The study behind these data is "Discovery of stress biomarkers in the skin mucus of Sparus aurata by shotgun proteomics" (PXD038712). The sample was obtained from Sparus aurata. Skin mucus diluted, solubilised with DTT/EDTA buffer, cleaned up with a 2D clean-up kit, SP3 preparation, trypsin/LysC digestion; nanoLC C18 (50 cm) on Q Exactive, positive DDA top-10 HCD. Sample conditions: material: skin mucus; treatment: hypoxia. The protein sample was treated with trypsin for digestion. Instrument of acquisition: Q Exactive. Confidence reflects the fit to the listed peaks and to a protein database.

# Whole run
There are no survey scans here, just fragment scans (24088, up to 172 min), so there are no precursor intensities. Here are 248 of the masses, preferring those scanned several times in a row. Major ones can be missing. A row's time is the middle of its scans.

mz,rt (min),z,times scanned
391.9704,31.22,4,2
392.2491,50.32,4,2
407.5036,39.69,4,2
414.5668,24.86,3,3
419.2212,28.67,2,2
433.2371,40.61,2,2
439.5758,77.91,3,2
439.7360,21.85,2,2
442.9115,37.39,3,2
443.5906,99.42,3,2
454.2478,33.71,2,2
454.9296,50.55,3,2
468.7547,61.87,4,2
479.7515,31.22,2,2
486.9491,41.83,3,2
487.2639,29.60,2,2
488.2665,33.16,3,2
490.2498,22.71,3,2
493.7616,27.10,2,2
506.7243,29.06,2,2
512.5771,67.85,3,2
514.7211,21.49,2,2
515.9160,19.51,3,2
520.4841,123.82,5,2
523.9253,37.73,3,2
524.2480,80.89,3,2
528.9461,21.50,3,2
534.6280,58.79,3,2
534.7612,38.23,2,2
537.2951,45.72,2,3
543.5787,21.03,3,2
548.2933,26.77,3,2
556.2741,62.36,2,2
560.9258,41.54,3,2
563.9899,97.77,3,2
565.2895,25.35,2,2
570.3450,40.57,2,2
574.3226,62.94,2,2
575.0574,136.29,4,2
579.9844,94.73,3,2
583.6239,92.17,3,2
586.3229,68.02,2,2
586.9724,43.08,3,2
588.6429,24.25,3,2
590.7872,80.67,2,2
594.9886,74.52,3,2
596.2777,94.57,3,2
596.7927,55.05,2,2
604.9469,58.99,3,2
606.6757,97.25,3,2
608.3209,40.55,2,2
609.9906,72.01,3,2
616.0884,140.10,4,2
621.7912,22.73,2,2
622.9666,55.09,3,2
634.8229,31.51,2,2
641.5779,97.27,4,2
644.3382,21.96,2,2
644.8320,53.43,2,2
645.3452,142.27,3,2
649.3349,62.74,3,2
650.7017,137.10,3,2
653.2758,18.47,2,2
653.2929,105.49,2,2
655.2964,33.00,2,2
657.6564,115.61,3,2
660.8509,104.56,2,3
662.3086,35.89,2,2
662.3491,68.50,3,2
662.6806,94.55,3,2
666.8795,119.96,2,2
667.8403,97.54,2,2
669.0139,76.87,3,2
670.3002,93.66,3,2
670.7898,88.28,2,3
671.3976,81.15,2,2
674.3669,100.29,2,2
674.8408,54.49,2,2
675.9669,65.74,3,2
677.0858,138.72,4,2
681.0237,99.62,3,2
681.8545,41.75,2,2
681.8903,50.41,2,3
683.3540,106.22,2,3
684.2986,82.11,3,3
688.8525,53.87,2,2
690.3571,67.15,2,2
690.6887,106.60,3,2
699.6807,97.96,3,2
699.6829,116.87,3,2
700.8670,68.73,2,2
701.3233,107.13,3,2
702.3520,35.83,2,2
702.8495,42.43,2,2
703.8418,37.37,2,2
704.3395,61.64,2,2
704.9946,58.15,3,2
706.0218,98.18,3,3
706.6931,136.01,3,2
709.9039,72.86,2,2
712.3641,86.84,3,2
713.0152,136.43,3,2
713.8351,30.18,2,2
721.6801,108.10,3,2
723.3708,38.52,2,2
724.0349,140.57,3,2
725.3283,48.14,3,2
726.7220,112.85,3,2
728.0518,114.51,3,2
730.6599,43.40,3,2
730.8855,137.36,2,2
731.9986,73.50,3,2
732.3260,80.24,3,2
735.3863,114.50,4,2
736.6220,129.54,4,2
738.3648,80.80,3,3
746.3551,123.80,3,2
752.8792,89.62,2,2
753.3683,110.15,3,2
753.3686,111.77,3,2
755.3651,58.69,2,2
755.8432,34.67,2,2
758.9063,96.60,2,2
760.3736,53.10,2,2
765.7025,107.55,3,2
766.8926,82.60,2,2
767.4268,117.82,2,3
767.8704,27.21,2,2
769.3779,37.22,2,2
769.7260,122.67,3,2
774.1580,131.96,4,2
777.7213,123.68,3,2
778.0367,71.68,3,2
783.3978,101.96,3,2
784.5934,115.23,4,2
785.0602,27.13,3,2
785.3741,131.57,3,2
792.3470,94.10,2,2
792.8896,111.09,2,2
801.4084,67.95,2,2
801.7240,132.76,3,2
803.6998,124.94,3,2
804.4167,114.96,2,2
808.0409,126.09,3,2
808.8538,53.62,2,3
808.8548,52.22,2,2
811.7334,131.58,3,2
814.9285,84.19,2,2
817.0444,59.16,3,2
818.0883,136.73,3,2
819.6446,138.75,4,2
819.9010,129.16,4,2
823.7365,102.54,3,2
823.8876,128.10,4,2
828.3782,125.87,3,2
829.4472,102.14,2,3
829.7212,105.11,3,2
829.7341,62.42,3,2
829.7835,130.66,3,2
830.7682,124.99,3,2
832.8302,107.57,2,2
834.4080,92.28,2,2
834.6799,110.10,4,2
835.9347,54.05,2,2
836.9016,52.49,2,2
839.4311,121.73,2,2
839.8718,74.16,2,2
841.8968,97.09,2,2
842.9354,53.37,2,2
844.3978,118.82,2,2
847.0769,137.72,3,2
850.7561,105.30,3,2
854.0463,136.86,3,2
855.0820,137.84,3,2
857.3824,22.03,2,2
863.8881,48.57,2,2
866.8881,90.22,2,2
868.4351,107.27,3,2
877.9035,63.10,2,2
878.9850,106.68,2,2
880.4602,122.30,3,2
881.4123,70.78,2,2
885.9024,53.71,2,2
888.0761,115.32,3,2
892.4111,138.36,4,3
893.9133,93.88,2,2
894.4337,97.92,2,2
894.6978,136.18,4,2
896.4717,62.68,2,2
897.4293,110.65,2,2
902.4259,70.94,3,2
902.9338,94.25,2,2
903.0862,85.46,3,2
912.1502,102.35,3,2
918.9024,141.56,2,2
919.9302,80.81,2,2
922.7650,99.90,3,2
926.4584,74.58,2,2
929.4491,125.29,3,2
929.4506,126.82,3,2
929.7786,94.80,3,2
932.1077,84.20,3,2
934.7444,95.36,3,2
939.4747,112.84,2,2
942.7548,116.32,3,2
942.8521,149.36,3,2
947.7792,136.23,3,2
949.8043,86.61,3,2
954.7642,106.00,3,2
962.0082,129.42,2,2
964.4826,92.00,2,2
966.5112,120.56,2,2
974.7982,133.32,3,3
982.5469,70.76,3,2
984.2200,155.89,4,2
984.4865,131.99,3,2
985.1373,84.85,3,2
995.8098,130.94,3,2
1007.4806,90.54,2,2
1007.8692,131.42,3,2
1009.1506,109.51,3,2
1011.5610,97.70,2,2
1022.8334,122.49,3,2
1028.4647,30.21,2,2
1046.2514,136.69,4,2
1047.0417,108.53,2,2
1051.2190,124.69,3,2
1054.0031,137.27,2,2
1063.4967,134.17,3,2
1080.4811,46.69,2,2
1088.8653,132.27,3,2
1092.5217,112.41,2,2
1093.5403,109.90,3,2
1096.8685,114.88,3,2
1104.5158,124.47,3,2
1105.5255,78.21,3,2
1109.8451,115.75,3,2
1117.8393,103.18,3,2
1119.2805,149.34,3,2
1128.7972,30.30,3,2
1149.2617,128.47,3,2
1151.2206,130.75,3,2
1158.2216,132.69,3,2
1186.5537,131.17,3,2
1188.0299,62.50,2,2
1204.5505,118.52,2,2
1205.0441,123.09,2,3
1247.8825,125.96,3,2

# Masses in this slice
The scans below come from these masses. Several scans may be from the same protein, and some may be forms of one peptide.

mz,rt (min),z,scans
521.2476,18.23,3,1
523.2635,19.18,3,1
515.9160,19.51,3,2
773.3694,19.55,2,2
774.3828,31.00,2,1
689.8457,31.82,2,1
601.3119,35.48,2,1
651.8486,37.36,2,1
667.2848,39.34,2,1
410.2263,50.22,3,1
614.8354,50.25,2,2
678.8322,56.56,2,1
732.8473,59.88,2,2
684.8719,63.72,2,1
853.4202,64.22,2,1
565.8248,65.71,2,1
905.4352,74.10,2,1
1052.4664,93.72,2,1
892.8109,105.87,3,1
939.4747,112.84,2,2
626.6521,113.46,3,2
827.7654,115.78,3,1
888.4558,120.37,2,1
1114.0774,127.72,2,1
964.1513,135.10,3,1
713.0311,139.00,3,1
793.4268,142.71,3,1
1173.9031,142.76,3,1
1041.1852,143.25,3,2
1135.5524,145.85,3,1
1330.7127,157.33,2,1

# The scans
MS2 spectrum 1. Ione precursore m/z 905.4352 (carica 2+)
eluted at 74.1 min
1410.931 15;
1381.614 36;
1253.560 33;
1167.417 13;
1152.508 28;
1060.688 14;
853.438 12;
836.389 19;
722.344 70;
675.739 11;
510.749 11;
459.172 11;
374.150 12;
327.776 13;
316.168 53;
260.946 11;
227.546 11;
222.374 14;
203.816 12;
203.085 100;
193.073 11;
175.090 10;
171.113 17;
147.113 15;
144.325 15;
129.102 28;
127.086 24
Sequence: AMLLGATGC(cam)VNPSNYNK
Reliability: almost certain
Explained peaks: b2 (203.09); y6 (722.34); b3 (316.17); y13 (1381.61); y11 (1253.56); y10 (1152.51); y1-H2O (129.10); y7 (836.39); int LG (171.11); y1 (147.11); int C(cam)VN (374.15); a2 (175.09)

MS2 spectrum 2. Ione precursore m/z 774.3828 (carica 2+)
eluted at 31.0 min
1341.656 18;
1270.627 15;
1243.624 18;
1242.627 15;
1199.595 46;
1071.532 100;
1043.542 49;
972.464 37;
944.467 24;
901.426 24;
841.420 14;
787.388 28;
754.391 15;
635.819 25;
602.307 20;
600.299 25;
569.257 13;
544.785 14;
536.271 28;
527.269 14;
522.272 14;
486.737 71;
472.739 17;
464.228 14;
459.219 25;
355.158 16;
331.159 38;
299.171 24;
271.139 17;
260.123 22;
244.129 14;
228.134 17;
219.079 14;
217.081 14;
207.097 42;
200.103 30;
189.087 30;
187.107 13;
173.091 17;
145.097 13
Sequence: MSVQRGQNAVQAATS
Reliability: almost certain
Explained peaks: b10 (1071.53); b9++ (486.74); a10 (1043.54); b11 (1199.60); y2 (207.10); y4-H2O (331.16); b9 (972.46); int QA (200.10); y2-H2O (189.09); b10++ (536.27); b7 (787.39); b11++ (600.30); y5-H2O (459.22); b12++ (635.82); b8 (901.43); int AVQ (299.17); a9 (944.47); y3-H2O (260.12); b5 (602.31); a12 13C (1243.62); b13 (1341.66); int AT (173.09); int QAA (271.14); int VQ (228.13); a12 (1242.63); b12 (1270.63); int AAT (244.13); b2 (219.08); b10-H2O++ (527.27); int SV (187.11); int AT-CO (145.10)

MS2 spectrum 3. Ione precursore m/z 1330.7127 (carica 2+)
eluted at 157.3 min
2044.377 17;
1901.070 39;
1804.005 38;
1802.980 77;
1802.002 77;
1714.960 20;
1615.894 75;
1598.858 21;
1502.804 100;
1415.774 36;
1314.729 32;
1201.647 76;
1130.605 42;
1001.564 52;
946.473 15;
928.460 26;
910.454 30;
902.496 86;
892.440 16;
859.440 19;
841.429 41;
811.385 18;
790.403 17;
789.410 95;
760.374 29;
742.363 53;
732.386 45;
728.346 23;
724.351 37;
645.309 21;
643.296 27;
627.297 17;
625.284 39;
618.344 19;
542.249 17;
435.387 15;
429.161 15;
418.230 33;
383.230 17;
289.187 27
Sequence: TLSEETVVSVLSTLAEVLGNSLEAAK
Reliability: almost certain
Explained peaks: y15 (1502.80); y8 (789.41); y9 (902.50); y18 (1802.00); y12 (1201.65); y16 (1615.89); b7-H2O (742.36); y10 (1001.56); y7 (732.39); y11 (1130.61); b8-H2O (841.43); y19 (1901.07); y14 (1415.77); y4 (418.23); y13 (1314.73); b7 (760.37); y3 (289.19); b6-H2O (643.30); b9-H2O (928.46); y16-NH3 (1598.86); y17 (1714.96); y6 (618.34); b8 (859.44); b5-H2O (542.25); b9 (946.47)

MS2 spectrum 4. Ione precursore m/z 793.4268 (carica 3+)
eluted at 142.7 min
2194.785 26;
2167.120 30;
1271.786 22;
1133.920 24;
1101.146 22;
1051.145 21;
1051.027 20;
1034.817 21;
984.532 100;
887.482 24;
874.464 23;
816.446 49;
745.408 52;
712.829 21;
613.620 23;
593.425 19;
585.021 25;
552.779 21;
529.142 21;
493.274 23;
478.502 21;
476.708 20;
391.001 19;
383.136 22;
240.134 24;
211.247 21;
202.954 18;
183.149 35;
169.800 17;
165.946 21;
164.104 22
Sequence: ELYLQNLPLYFPAAPTEATVK
Reliability: highly likely
Explained peaks: y10 (984.53); y7 (745.41); y8 (816.45); y9 (887.48); int PAA (240.13); b7 (874.46)

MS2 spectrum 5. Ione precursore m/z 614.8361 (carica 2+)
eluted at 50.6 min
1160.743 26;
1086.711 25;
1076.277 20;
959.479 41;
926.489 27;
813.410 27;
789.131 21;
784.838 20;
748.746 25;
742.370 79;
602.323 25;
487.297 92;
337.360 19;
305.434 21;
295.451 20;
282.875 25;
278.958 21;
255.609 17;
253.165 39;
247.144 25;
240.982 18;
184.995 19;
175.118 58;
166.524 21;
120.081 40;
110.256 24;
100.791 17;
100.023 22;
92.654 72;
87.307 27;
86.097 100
Sequence: IRDLEDALQR
Reliability: almost certain
Explained peaks: L/I immonium (86.10); y4 (487.30); b6 (742.37); y1 (175.12); y8 (959.48); b2-NH3 (253.17); b7 (813.41); b8 (926.49); y5 (602.32)

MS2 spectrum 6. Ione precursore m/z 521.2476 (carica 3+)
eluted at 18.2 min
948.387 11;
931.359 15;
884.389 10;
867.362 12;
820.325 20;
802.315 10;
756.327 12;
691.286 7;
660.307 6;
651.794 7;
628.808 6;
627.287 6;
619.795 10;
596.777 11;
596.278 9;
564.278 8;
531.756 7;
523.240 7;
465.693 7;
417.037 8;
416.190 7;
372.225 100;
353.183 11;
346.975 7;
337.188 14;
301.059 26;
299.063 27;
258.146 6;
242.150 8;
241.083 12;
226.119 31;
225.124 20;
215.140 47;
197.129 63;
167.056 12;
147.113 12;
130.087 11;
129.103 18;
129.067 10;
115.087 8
Sequence: ELQEQM(ox)SRGDPQK
Reliability: highly likely
Explained peaks: y3 (372.23); a2 (215.14); b2-H2O (225.12); y1-H2O (129.10); y1 (147.11); y1-NH3 (130.09); b3-H2O (353.18); y10++ 13C (596.78); y10++ (596.28); y10-CH4SO++ (564.28); y9++ (531.76); y11-NH3++ (651.79); y9-NH3++ (523.24); int SRGD (416.19); y2-NH3 (258.15); y11++ (660.31)

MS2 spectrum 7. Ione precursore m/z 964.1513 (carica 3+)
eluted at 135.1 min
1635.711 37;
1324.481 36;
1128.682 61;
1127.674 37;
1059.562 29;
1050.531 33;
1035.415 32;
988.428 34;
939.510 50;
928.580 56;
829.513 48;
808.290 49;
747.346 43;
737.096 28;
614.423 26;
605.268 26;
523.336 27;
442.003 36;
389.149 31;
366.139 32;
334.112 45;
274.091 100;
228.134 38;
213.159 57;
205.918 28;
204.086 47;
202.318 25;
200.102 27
Sequence: VLDC(cam)LQPHMDDPDVQAQVQVLSAALK
Reliability: about even
Explained peaks: b2 (213.16); y9 (928.58); y8 (829.51); b14 (1635.71); y11 (1127.67); int LDC(cam) (389.15); b10++ (605.27)

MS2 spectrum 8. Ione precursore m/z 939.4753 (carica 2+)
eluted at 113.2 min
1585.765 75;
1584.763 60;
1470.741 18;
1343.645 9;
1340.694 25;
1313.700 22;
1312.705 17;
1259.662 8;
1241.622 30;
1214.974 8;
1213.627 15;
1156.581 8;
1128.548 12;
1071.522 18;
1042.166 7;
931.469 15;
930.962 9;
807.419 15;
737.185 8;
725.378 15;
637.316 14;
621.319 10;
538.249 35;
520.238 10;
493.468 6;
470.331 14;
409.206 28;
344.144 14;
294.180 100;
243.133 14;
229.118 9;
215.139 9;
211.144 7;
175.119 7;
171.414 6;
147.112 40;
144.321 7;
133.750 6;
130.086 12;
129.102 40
Sequence: LEGELRNMQGLVEDFK
Reliability: almost certain
Explained peaks: y2 (294.18); b14 13C (1585.77); b14 (1584.76); y1 (147.11); y1-H2O (129.10); y4 (538.25); b11 (1241.62); y3 (409.21); b12 (1340.69); a12 13C (1313.70); b9 (1071.52); a12 (1312.71); y7 (807.42); y12++ (725.38); a11 (1213.63); precursor-NH3++ 13C (931.47); y5 (637.32); b2 (243.13); int VED (344.14); y1-NH3 (130.09); b10 (1128.55); b11++ (621.32); y4-H2O (520.24); precursor-NH3++ (930.96); int VE (229.12); a2 (215.14)

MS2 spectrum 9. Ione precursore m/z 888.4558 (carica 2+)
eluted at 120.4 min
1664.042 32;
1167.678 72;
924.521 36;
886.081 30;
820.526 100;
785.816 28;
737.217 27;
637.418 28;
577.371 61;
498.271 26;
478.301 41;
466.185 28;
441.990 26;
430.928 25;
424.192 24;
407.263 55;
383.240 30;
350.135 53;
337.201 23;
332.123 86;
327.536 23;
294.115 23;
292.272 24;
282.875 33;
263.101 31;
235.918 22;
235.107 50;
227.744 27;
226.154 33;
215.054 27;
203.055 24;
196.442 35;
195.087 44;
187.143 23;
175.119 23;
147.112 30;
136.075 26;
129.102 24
Sequence: DFSVC(cam)PSYPPLVAVPK
Reliability: highly likely
Explained peaks: y8 (820.53); b3-H2O (332.12); y11 (1167.68); int PPLVAV (577.37); int PPLV (407.26); b3 (350.14); a2 (235.11); int PPLVA (478.30); y2-H2O (226.15); b2 (263.10); y1 (147.11); Y immonium (136.08); y1-H2O (129.10)

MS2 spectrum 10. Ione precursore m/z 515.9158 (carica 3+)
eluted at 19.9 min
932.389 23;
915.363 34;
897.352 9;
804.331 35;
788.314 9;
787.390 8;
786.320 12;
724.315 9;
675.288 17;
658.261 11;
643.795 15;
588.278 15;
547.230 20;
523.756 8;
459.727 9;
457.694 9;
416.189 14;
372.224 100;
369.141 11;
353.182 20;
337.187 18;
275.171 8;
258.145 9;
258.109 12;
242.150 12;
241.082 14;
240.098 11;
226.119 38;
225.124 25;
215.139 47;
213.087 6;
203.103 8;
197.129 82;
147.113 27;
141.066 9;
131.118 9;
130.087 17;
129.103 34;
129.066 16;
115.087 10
Compared with scan 6, this peptide measures about 16.00 Da lighter. Shared peaks include scan 6's y1 and y3. Moved by the same mass, divided by the ion's charge: that scan's y9++ to 523.76, y10++ to 588.28.
Sequence: ELQEQMSRGDPQK
Reliability: almost certain
Explained peaks: y3 (372.22); a2 (215.14); y1-H2O (129.10); y1 (147.11); b2-H2O (225.12); b3-H2O (353.18); y1-NH3 (130.09); y11-NH3++ (643.80); y10++ (588.28); int SRGD (416.19); y2-NH3 (258.15); y8++ (459.73); y9++ (523.76); y2 (275.17)

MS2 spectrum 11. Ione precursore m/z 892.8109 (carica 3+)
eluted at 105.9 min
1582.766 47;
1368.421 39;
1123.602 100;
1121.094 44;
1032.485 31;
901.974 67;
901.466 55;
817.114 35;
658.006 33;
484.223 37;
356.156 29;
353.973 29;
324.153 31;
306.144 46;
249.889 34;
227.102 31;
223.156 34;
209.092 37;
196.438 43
Sequence: EPPIPEVLPQPDAGLPMAAAGRPGPAK
Reliability: about even
Explained peaks: y12 (1123.60); y19++ 13C (901.97); y19++ (901.47); b3-H2O (306.14); b2-H2O (209.09); b2 (227.10); b3 (324.15)

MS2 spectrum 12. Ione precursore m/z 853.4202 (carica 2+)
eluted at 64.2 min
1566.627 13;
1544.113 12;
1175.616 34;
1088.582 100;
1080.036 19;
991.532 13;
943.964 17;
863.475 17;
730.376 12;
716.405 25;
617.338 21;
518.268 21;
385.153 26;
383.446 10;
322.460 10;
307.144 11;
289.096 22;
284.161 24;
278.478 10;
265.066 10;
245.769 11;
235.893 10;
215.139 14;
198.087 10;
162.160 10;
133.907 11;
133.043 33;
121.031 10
Sequence: ELC(cam)QSPQFVVNGATR
Reliability: almost certain
Explained peaks: y10 (1088.58); y11 (1175.62); C(cam) immonium (133.04); b3-H2O (385.15); y7 (716.41); int C(cam)Q (289.10); y6 (617.34); y5 (518.27); y8 (863.48); a2 (215.14); y9 (991.53)

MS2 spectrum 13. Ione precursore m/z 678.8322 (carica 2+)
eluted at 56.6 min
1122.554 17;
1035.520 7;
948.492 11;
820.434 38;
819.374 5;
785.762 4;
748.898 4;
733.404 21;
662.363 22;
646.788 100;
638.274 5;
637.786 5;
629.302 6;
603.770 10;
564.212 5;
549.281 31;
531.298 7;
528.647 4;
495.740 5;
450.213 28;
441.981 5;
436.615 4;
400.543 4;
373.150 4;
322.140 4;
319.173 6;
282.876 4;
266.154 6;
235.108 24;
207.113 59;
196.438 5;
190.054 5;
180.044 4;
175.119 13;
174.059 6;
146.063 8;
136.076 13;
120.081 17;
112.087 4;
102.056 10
Sequence: SFSSQSAIVGSRM
Reliability: almost certain
Explained peaks: a2 (207.11); y8 (820.43); y5 (549.28); y4 (450.21); b2 (235.11); y6 (662.36); y7 (733.40); y11 (1122.55); F immonium (120.08); y9 (948.49); y10 (1035.52); b3 (322.14); R-NH3 immonium (112.09)

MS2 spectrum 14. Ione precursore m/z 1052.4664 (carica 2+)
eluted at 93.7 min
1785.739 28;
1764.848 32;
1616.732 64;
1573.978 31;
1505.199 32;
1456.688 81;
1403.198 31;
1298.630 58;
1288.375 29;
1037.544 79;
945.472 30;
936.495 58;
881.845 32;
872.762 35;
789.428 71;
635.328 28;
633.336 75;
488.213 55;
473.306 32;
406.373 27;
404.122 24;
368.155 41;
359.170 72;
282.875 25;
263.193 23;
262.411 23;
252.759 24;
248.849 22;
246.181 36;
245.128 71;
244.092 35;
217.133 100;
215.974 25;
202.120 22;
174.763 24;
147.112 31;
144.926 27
Sequence: no reliable match

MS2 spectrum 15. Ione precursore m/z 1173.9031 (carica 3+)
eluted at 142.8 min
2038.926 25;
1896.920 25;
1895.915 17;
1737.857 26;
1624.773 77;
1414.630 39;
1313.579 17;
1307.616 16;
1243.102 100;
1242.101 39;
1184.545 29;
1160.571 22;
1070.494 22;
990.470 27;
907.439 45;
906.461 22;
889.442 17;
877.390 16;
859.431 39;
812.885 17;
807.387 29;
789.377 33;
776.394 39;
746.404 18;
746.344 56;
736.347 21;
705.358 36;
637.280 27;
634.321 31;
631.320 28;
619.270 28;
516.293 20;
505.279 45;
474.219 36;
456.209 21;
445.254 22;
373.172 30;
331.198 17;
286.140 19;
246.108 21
Sequence: TSGLDYVAVMPPHIADDLPLTENYMAAENMLK
Reliability: almost certain
Explained peaks: y14 (1624.77); y4 (505.28); y8 (907.44); y7 (776.39); y12 (1414.63); y22++ (1242.10); b5 (474.22); y6 (705.36); b8-H2O (789.38); y5 (634.32); int SGLD (373.17); y10 (1184.55); b8 (807.39); int PPHIAD (631.32); b6-H2O (619.27); b6 (637.28); y15 (1737.86); y18 (2038.93); b18 13C (1896.92); int PPHI (445.25); y9 (1070.49); b9 (906.46); b7 (736.35); b5-H2O (456.21); b3 (246.11); int PPHIA (516.29); int GLD (286.14); y14++ (812.89); b18 (1895.92); y11 (1313.58); y23++ (1307.62)

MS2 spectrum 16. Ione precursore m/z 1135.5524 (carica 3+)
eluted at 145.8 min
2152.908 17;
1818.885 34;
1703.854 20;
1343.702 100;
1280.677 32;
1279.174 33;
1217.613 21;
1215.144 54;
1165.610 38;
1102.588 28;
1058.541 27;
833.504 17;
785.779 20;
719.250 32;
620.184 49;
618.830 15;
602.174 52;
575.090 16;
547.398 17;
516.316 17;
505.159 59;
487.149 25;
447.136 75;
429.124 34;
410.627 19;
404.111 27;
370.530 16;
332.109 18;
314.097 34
Sequence: (ac)-MDDTDVEQVTLALLDAATDKDSEVQEQVRK
Reliability: highly likely
Explained peaks: y24++ (1343.70); int DDTD (447.14); b4 (505.16); y22++ (1215.14); b5-H2O (602.17); b5 (620.18); y21++ (1165.61); int DDT-H2O (314.10); y16 (1818.89); y23++ (1279.17); b6 (719.25); y9 (1102.59); b3 (404.11); y19++ (1058.54); b4-H2O (487.15); y10 (1217.61); y15 (1703.85); int DDT (332.11)

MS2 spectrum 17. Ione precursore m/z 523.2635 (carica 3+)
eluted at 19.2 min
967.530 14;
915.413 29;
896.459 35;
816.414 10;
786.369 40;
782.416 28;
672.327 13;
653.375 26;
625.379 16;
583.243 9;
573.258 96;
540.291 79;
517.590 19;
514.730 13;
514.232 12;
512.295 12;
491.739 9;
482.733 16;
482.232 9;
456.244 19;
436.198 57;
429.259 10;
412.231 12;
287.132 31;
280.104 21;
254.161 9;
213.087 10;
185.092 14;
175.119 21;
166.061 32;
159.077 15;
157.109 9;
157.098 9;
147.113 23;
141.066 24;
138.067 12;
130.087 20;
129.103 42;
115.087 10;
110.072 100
Sequence: RPASQIENVHC(cam)TR
Reliability: almost certain
Explained peaks: H immonium (110.07); y4 (573.26); b5 (540.29); y3 (436.20); y6 (786.37); b8 (896.46); y4++ (287.13); y7 (915.41); b7 (782.42); b6 (653.38); int AS-H2O (141.07); y1 (175.12); precursor-NH3+++ (517.59); int IENV (456.24); a6 (625.38); int AS (159.08); y5 (672.33); a5 (512.30); b4 (412.23); b2 (254.16); y1-H2O (157.11)

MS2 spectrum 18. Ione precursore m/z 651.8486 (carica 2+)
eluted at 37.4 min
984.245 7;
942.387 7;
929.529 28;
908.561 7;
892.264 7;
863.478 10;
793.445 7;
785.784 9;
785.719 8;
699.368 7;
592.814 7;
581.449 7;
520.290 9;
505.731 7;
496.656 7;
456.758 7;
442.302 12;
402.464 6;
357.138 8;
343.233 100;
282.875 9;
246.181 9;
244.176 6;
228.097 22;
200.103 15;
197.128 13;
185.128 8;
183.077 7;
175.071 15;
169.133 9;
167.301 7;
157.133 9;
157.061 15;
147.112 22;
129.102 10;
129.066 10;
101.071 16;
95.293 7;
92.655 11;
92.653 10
Sequence: SSAQGTTDIVPVK
Reliability: almost certain
Explained peaks: y3 (343.23); y9 (929.53); b3-H2O (228.10); y1 (147.11); Q immonium (101.07); int AQ (200.10); b2 (175.07); b2-H2O (157.06); int VP (197.13); y4 (442.30); y1-H2O (129.10); y10-H2O++ (520.29); y2 (246.18); int VP-CO (169.13); b4-NH3 (357.14); y9-NH3++ (456.76)

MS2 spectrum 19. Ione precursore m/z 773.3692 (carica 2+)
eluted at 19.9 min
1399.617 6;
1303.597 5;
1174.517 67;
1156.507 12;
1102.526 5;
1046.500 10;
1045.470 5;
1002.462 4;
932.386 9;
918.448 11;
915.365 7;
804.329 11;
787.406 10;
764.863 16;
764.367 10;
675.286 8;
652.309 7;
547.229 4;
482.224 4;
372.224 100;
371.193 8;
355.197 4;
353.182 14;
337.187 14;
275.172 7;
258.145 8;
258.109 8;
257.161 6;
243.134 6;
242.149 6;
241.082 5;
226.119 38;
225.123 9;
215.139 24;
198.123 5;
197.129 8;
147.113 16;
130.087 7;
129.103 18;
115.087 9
Same neutral mass as scan 10, at another charge and at about the same time. Recurring here: scan 10's y1, y2 and y3.
Sequence: ELQEQMSRGDPQK
Reliability: almost certain
Explained peaks: y3 (372.22); b10 (1174.52); int PQ (226.12); a2 (215.14); y1-H2O (129.10); y1 (147.11); precursor-NH3++ (764.86); b3-H2O (353.18); b10-H2O (1156.51); y8 (918.45); y7 (787.41); y9 (1046.50); precursor-H2O++ (764.37); b2-H2O (225.12); int QE (258.11); y2-NH3 (258.15); b3 (371.19); y2 (275.17); y11++ (652.31); y1-NH3 (130.09); b12 (1399.62); int LQ (242.15); y2-H2O (257.16); b2 (243.13); int PQ-CO (198.12); y11 (1303.60); b4-H2O (482.22); b8 (1002.46); y3-NH3 (355.20)

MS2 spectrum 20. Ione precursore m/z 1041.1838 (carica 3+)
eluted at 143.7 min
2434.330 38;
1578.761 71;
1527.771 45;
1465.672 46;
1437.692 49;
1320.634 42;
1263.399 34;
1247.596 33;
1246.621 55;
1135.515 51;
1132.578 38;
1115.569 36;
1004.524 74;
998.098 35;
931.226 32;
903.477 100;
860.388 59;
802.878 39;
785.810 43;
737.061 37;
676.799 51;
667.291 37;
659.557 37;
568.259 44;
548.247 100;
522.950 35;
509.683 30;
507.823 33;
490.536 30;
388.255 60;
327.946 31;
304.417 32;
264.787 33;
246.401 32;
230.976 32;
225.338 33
Sequence: ERFDPSQFQESIIQGLNQTGTDLEAVAK
Reliability: highly likely
Explained peaks: y9 (903.48); b4 (548.25); y10 (1004.52); y4 (388.26); b7 (860.39); y12 (1246.62); b9 (1135.52); y15-NH3 (1527.77); b9++ (568.26); y11 (1132.58); b11-H2O++ (667.29)

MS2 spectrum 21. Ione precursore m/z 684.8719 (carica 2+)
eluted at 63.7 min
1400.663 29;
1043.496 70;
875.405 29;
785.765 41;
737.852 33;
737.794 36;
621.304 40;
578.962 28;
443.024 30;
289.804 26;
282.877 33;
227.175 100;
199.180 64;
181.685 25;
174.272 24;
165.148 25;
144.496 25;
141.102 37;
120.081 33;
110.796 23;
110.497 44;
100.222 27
Sequence: LLVPAAEGEDNLK
Reliability: highly likely
Explained peaks: b2 (227.18); y10 (1043.50); a2 (199.18); y8 (875.41)

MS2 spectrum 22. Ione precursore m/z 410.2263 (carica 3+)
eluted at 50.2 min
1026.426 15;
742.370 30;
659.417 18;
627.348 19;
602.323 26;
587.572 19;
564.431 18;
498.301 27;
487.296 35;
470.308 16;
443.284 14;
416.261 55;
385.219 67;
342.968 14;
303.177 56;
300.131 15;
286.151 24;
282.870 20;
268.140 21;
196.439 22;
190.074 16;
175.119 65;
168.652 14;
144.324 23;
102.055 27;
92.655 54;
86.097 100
The same neutral mass as scan 5, at another charge and at about the same time. Shared peaks include that scan's b6, y1, y4 and y5.
Sequence: IRDLEDALQR
Reliability: almost certain
Explained peaks: L/I immonium (86.10); b3 (385.22); y1 (175.12); y2 (303.18); y3 (416.26); y4 (487.30); b6 (742.37); b4 (498.30); E immonium (102.06); y5 (602.32); y2-NH3 (286.15); b5 (627.35); a4 (470.31)

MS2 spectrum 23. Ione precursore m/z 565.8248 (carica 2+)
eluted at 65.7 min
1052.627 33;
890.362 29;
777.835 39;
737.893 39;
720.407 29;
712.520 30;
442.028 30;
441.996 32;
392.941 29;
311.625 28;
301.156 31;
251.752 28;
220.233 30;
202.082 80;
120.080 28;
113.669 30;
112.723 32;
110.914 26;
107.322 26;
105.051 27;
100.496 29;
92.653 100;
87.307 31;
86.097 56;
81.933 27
Sequence: SNVLQESLIK
Reliability: about even
Explained peaks: b2 (202.08); L/I immonium (86.10); b3 (301.16)

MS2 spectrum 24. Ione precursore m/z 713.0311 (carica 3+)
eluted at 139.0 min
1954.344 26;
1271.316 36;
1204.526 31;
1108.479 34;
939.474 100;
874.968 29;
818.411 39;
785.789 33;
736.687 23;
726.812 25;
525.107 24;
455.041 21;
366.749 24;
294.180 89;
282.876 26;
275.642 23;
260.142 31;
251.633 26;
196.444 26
Sequence: MKLEGELRNMQGLVEDFK
Reliability: about even
Explained peaks: y16++ (939.47); y2 (294.18); y14++ (818.41); b2 (260.14)

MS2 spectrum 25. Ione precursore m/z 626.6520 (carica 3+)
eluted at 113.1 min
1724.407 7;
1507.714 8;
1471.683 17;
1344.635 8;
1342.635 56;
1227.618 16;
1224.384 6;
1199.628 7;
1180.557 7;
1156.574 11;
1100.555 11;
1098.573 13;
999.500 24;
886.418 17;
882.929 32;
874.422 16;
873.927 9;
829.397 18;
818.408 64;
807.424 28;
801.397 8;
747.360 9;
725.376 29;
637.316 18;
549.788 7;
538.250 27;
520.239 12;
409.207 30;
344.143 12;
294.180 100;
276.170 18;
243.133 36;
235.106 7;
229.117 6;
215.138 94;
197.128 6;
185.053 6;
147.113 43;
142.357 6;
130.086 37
Same neutral mass as scan 8, in a different charge state and at about the same time. Recurring here: scan 8's b2, y1, y2, y3, y4, y5, y7 and y12++.
Sequence: LEGELRNMQGLVEDFK
Reliability: almost certain
Explained peaks: y2 (294.18); a2 (215.14); y14++ (818.41); y1 (147.11); y1-NH3 (130.09); b2 (243.13); y15++ (882.93); y3 (409.21); y12++ (725.38); y7 (807.42); y4 (538.25); y5 (637.32); y2-H2O (276.17); y15-NH3++ (874.42); y4-H2O (520.24); int VED (344.14); y15-H2O++ (873.93); y10 (1180.56); int VE (229.12)

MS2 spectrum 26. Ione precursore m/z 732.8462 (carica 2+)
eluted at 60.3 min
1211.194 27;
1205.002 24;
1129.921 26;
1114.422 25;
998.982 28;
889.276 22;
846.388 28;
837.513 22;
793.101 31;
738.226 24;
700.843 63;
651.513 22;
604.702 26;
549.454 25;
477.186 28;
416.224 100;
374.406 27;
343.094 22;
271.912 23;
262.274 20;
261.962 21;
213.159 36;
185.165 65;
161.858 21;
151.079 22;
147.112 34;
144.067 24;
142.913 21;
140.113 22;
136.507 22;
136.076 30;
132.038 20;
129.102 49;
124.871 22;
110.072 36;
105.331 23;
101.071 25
Sequence: no peptide assigned

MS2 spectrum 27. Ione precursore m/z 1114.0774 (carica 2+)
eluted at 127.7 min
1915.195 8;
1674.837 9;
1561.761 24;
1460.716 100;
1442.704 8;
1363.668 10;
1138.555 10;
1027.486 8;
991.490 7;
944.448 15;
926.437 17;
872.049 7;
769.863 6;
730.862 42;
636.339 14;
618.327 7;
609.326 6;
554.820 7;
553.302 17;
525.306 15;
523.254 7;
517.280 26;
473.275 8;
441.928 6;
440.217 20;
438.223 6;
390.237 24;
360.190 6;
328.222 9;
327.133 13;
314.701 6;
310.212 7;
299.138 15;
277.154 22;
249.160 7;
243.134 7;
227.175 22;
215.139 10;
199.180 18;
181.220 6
Sequence: LLYYLTPPQFSNATTPLC(cam)K
Reliability: almost certain
Explained peaks: y13 (1460.72); y13++ (730.86); y4 (517.28); b3 (390.24); y14 (1561.76); int LY (277.15); b2 (227.18); int LYY (440.22); a2 (199.18); b4 (553.30); int YY-CO (299.14); a4 (525.31); int YY (327.13); y10 (1138.56); y12 (1363.67); int LT (215.14); y15 (1674.84); y13-H2O (1442.70); y5 (618.33); y9 (991.49); int LY-CO (249.16)

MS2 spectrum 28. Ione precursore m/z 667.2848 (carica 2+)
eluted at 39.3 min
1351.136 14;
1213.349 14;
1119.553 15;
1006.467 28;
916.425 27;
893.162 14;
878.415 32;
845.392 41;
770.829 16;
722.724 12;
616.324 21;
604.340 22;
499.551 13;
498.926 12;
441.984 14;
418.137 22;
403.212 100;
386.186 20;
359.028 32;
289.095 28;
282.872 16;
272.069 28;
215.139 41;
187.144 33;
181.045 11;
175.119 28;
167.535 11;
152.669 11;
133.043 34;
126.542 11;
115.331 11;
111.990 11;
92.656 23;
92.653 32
Sequence: C(cam)QENC(cam)PEGLAR
Reliability: highly likely
Explained peaks: a1 (133.04); y1 (175.12); b2-NH3 (272.07); b2 (289.10); y8 (916.43); b3 (418.14)

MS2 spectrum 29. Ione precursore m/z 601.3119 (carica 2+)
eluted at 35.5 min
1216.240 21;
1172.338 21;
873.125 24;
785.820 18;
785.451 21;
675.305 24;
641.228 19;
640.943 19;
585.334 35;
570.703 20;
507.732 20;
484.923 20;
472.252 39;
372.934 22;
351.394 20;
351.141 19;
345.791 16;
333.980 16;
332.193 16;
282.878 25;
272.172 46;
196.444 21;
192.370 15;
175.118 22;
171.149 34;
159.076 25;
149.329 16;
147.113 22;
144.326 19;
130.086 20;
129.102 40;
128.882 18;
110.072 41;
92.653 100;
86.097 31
Sequence: GTGNSSLLAEPR
Reliability: almost certain
Explained peaks: y2 (272.17); y4 (472.25); y5 (585.33); L/I immonium (86.10); b2 (159.08); y1 (175.12); y7 (785.45)

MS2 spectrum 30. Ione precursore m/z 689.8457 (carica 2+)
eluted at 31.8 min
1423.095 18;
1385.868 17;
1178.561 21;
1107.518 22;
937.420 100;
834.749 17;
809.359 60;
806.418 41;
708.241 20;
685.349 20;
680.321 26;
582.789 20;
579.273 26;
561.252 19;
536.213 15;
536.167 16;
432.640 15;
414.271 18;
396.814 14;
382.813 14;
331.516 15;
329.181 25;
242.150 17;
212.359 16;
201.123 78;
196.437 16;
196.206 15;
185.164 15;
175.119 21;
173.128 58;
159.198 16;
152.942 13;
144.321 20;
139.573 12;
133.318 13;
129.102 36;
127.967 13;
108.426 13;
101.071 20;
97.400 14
Sequence: SLAGIQETSSTER
Reliability: almost certain
Explained peaks: y8 (937.42); b2 (201.12); y7 (809.36); a2 (173.13); y5 (579.27); y6 (680.32); b4 (329.18); y10 (1107.52); y11 (1178.56); y1 (175.12); Q immonium (101.07); int IQ (242.15)

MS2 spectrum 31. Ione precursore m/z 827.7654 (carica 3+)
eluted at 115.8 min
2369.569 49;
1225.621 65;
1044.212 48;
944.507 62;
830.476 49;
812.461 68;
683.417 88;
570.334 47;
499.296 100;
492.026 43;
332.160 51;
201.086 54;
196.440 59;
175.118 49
Sequence: LQEANARLEAELAEMELAPVQR
Reliability: highly likely
Explained peaks: y4 (499.30); y6 (683.42); y7 (812.46); b11 (1225.62); int EA (201.09); y1 (175.12); y5 (570.33)

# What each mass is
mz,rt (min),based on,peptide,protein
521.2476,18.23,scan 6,ELQEQM(ox)SRGDPQK,BZW1
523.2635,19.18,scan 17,RPASQIENVHC(cam)TR,SUEL-type lectin domain-containing protein (A0A671TZP2)
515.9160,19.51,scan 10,ELQEQMSRGDPQK,BZW1
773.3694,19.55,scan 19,ELQEQMSRGDPQK,BZW1
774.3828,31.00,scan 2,MSVQRGQNAVQAATS,RPS2
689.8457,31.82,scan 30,SLAGIQETSSTER,COG7
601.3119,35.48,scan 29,GTGNSSLLAEPR,COG7
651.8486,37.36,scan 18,SSAQGTTDIVPVK,trypsin (A0A671UGD5)
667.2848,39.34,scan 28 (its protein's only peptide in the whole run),C(cam)QENC(cam)PEGLAR,RSPO3 (rests on one peptide)
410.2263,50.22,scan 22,IRDLEDALQR,Keratin 5 (A0A671UA90) (or a close relative)
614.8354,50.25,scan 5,IRDLEDALQR,Keratin 5 (A0A671UA90) (or a close relative)
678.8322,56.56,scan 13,SFSSQSAIVGSRM,Keratin 5 (A0A671UA90) (or a close relative)
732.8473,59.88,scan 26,unlabelled,-
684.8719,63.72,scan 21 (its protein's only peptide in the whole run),LLVPAAEGEDNLK,"QKI, KH domain containing, RNA binding a (A0A671VB44) (rests on one peptide)"
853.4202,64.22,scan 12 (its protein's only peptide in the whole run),ELC(cam)QSPQFVVNGATR,Zgc:85932 (A0A671WES0) (rests on one peptide)
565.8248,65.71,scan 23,SNVLQESLIK (uncertain),"MTMR9, if the peptide is right"
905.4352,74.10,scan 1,AMLLGATGC(cam)VNPSNYNK,Alcohol dehydrogenase 5-like (A0A671YHK2)
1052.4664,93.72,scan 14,unlabelled,-
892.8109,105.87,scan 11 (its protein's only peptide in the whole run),EPPIPEVLPQPDAGLPMAAAGRPGPAK (uncertain),"IRF2BP1, if the peptide is right (rests on one peptide)"
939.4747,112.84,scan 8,LEGELRNMQGLVEDFK,Keratin 5 (A0A671UA90) (or a close relative)
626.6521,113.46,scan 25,LEGELRNMQGLVEDFK,Keratin 5 (A0A671UA90) (or a close relative)
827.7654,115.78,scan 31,LQEANARLEAELAEMELAPVQR,LLGL2
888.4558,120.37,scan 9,DFSVC(cam)PSYPPLVAVPK,MTMR9
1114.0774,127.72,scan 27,LLYYLTPPQFSNATTPLC(cam)K,mroh1
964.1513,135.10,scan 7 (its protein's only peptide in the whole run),VLDC(cam)LQPHMDDPDVQAQVQVLSAALK (uncertain),"ppp4r1l, if the peptide is right (rests on one peptide)"
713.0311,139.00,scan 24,MKLEGELRNMQGLVEDFK (uncertain),"Keratin 5 (A0A671UA90) (or a close relative), if the peptide is right"
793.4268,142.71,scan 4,ELYLQNLPLYFPAAPTEATVK,MACROD1
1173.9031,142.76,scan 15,TSGLDYVAVMPPHIADDLPLTENYMAAENMLK,BLVRB
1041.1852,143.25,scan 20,ERFDPSQFQESIIQGLNQTGTDLEAVAK,a variant or close relative of BZW1
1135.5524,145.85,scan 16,(ac)-MDDTDVEQVTLALLDAATDKDSEVQEQVRK,mroh1
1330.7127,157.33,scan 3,TLSEETVVSVLSTLAEVLGNSLEAAK,CTNND1

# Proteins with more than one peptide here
- Scans 5, 8, 13, 22 and 25: 3 peptides of Keratin 5 (LOC115584555, A0A671UA90). These scans cover residues 46-58, 228-243 and 420-429 of its 561 residues. Scan 24 may belong here too.
- Scans 6, 10, 19 and 20: 2 peptides of Basic leucine zipper and W2 domains 1a (BZW1, A0A671YUH8) or of its close relatives.
- Scans 16 and 27: 2 peptides of Maestro heat-like repeat family member 1 (mroh1, A0A671WT89). These scans cover residues 1-30 and 488-506 of its 1636 residues.
- Scans 29 and 30: 2 peptides of Conserved oligomeric Golgi complex subunit 7 (COG7, A0A671WGS4). These scans cover residues 508-520 and 556-567 of its 771 residues.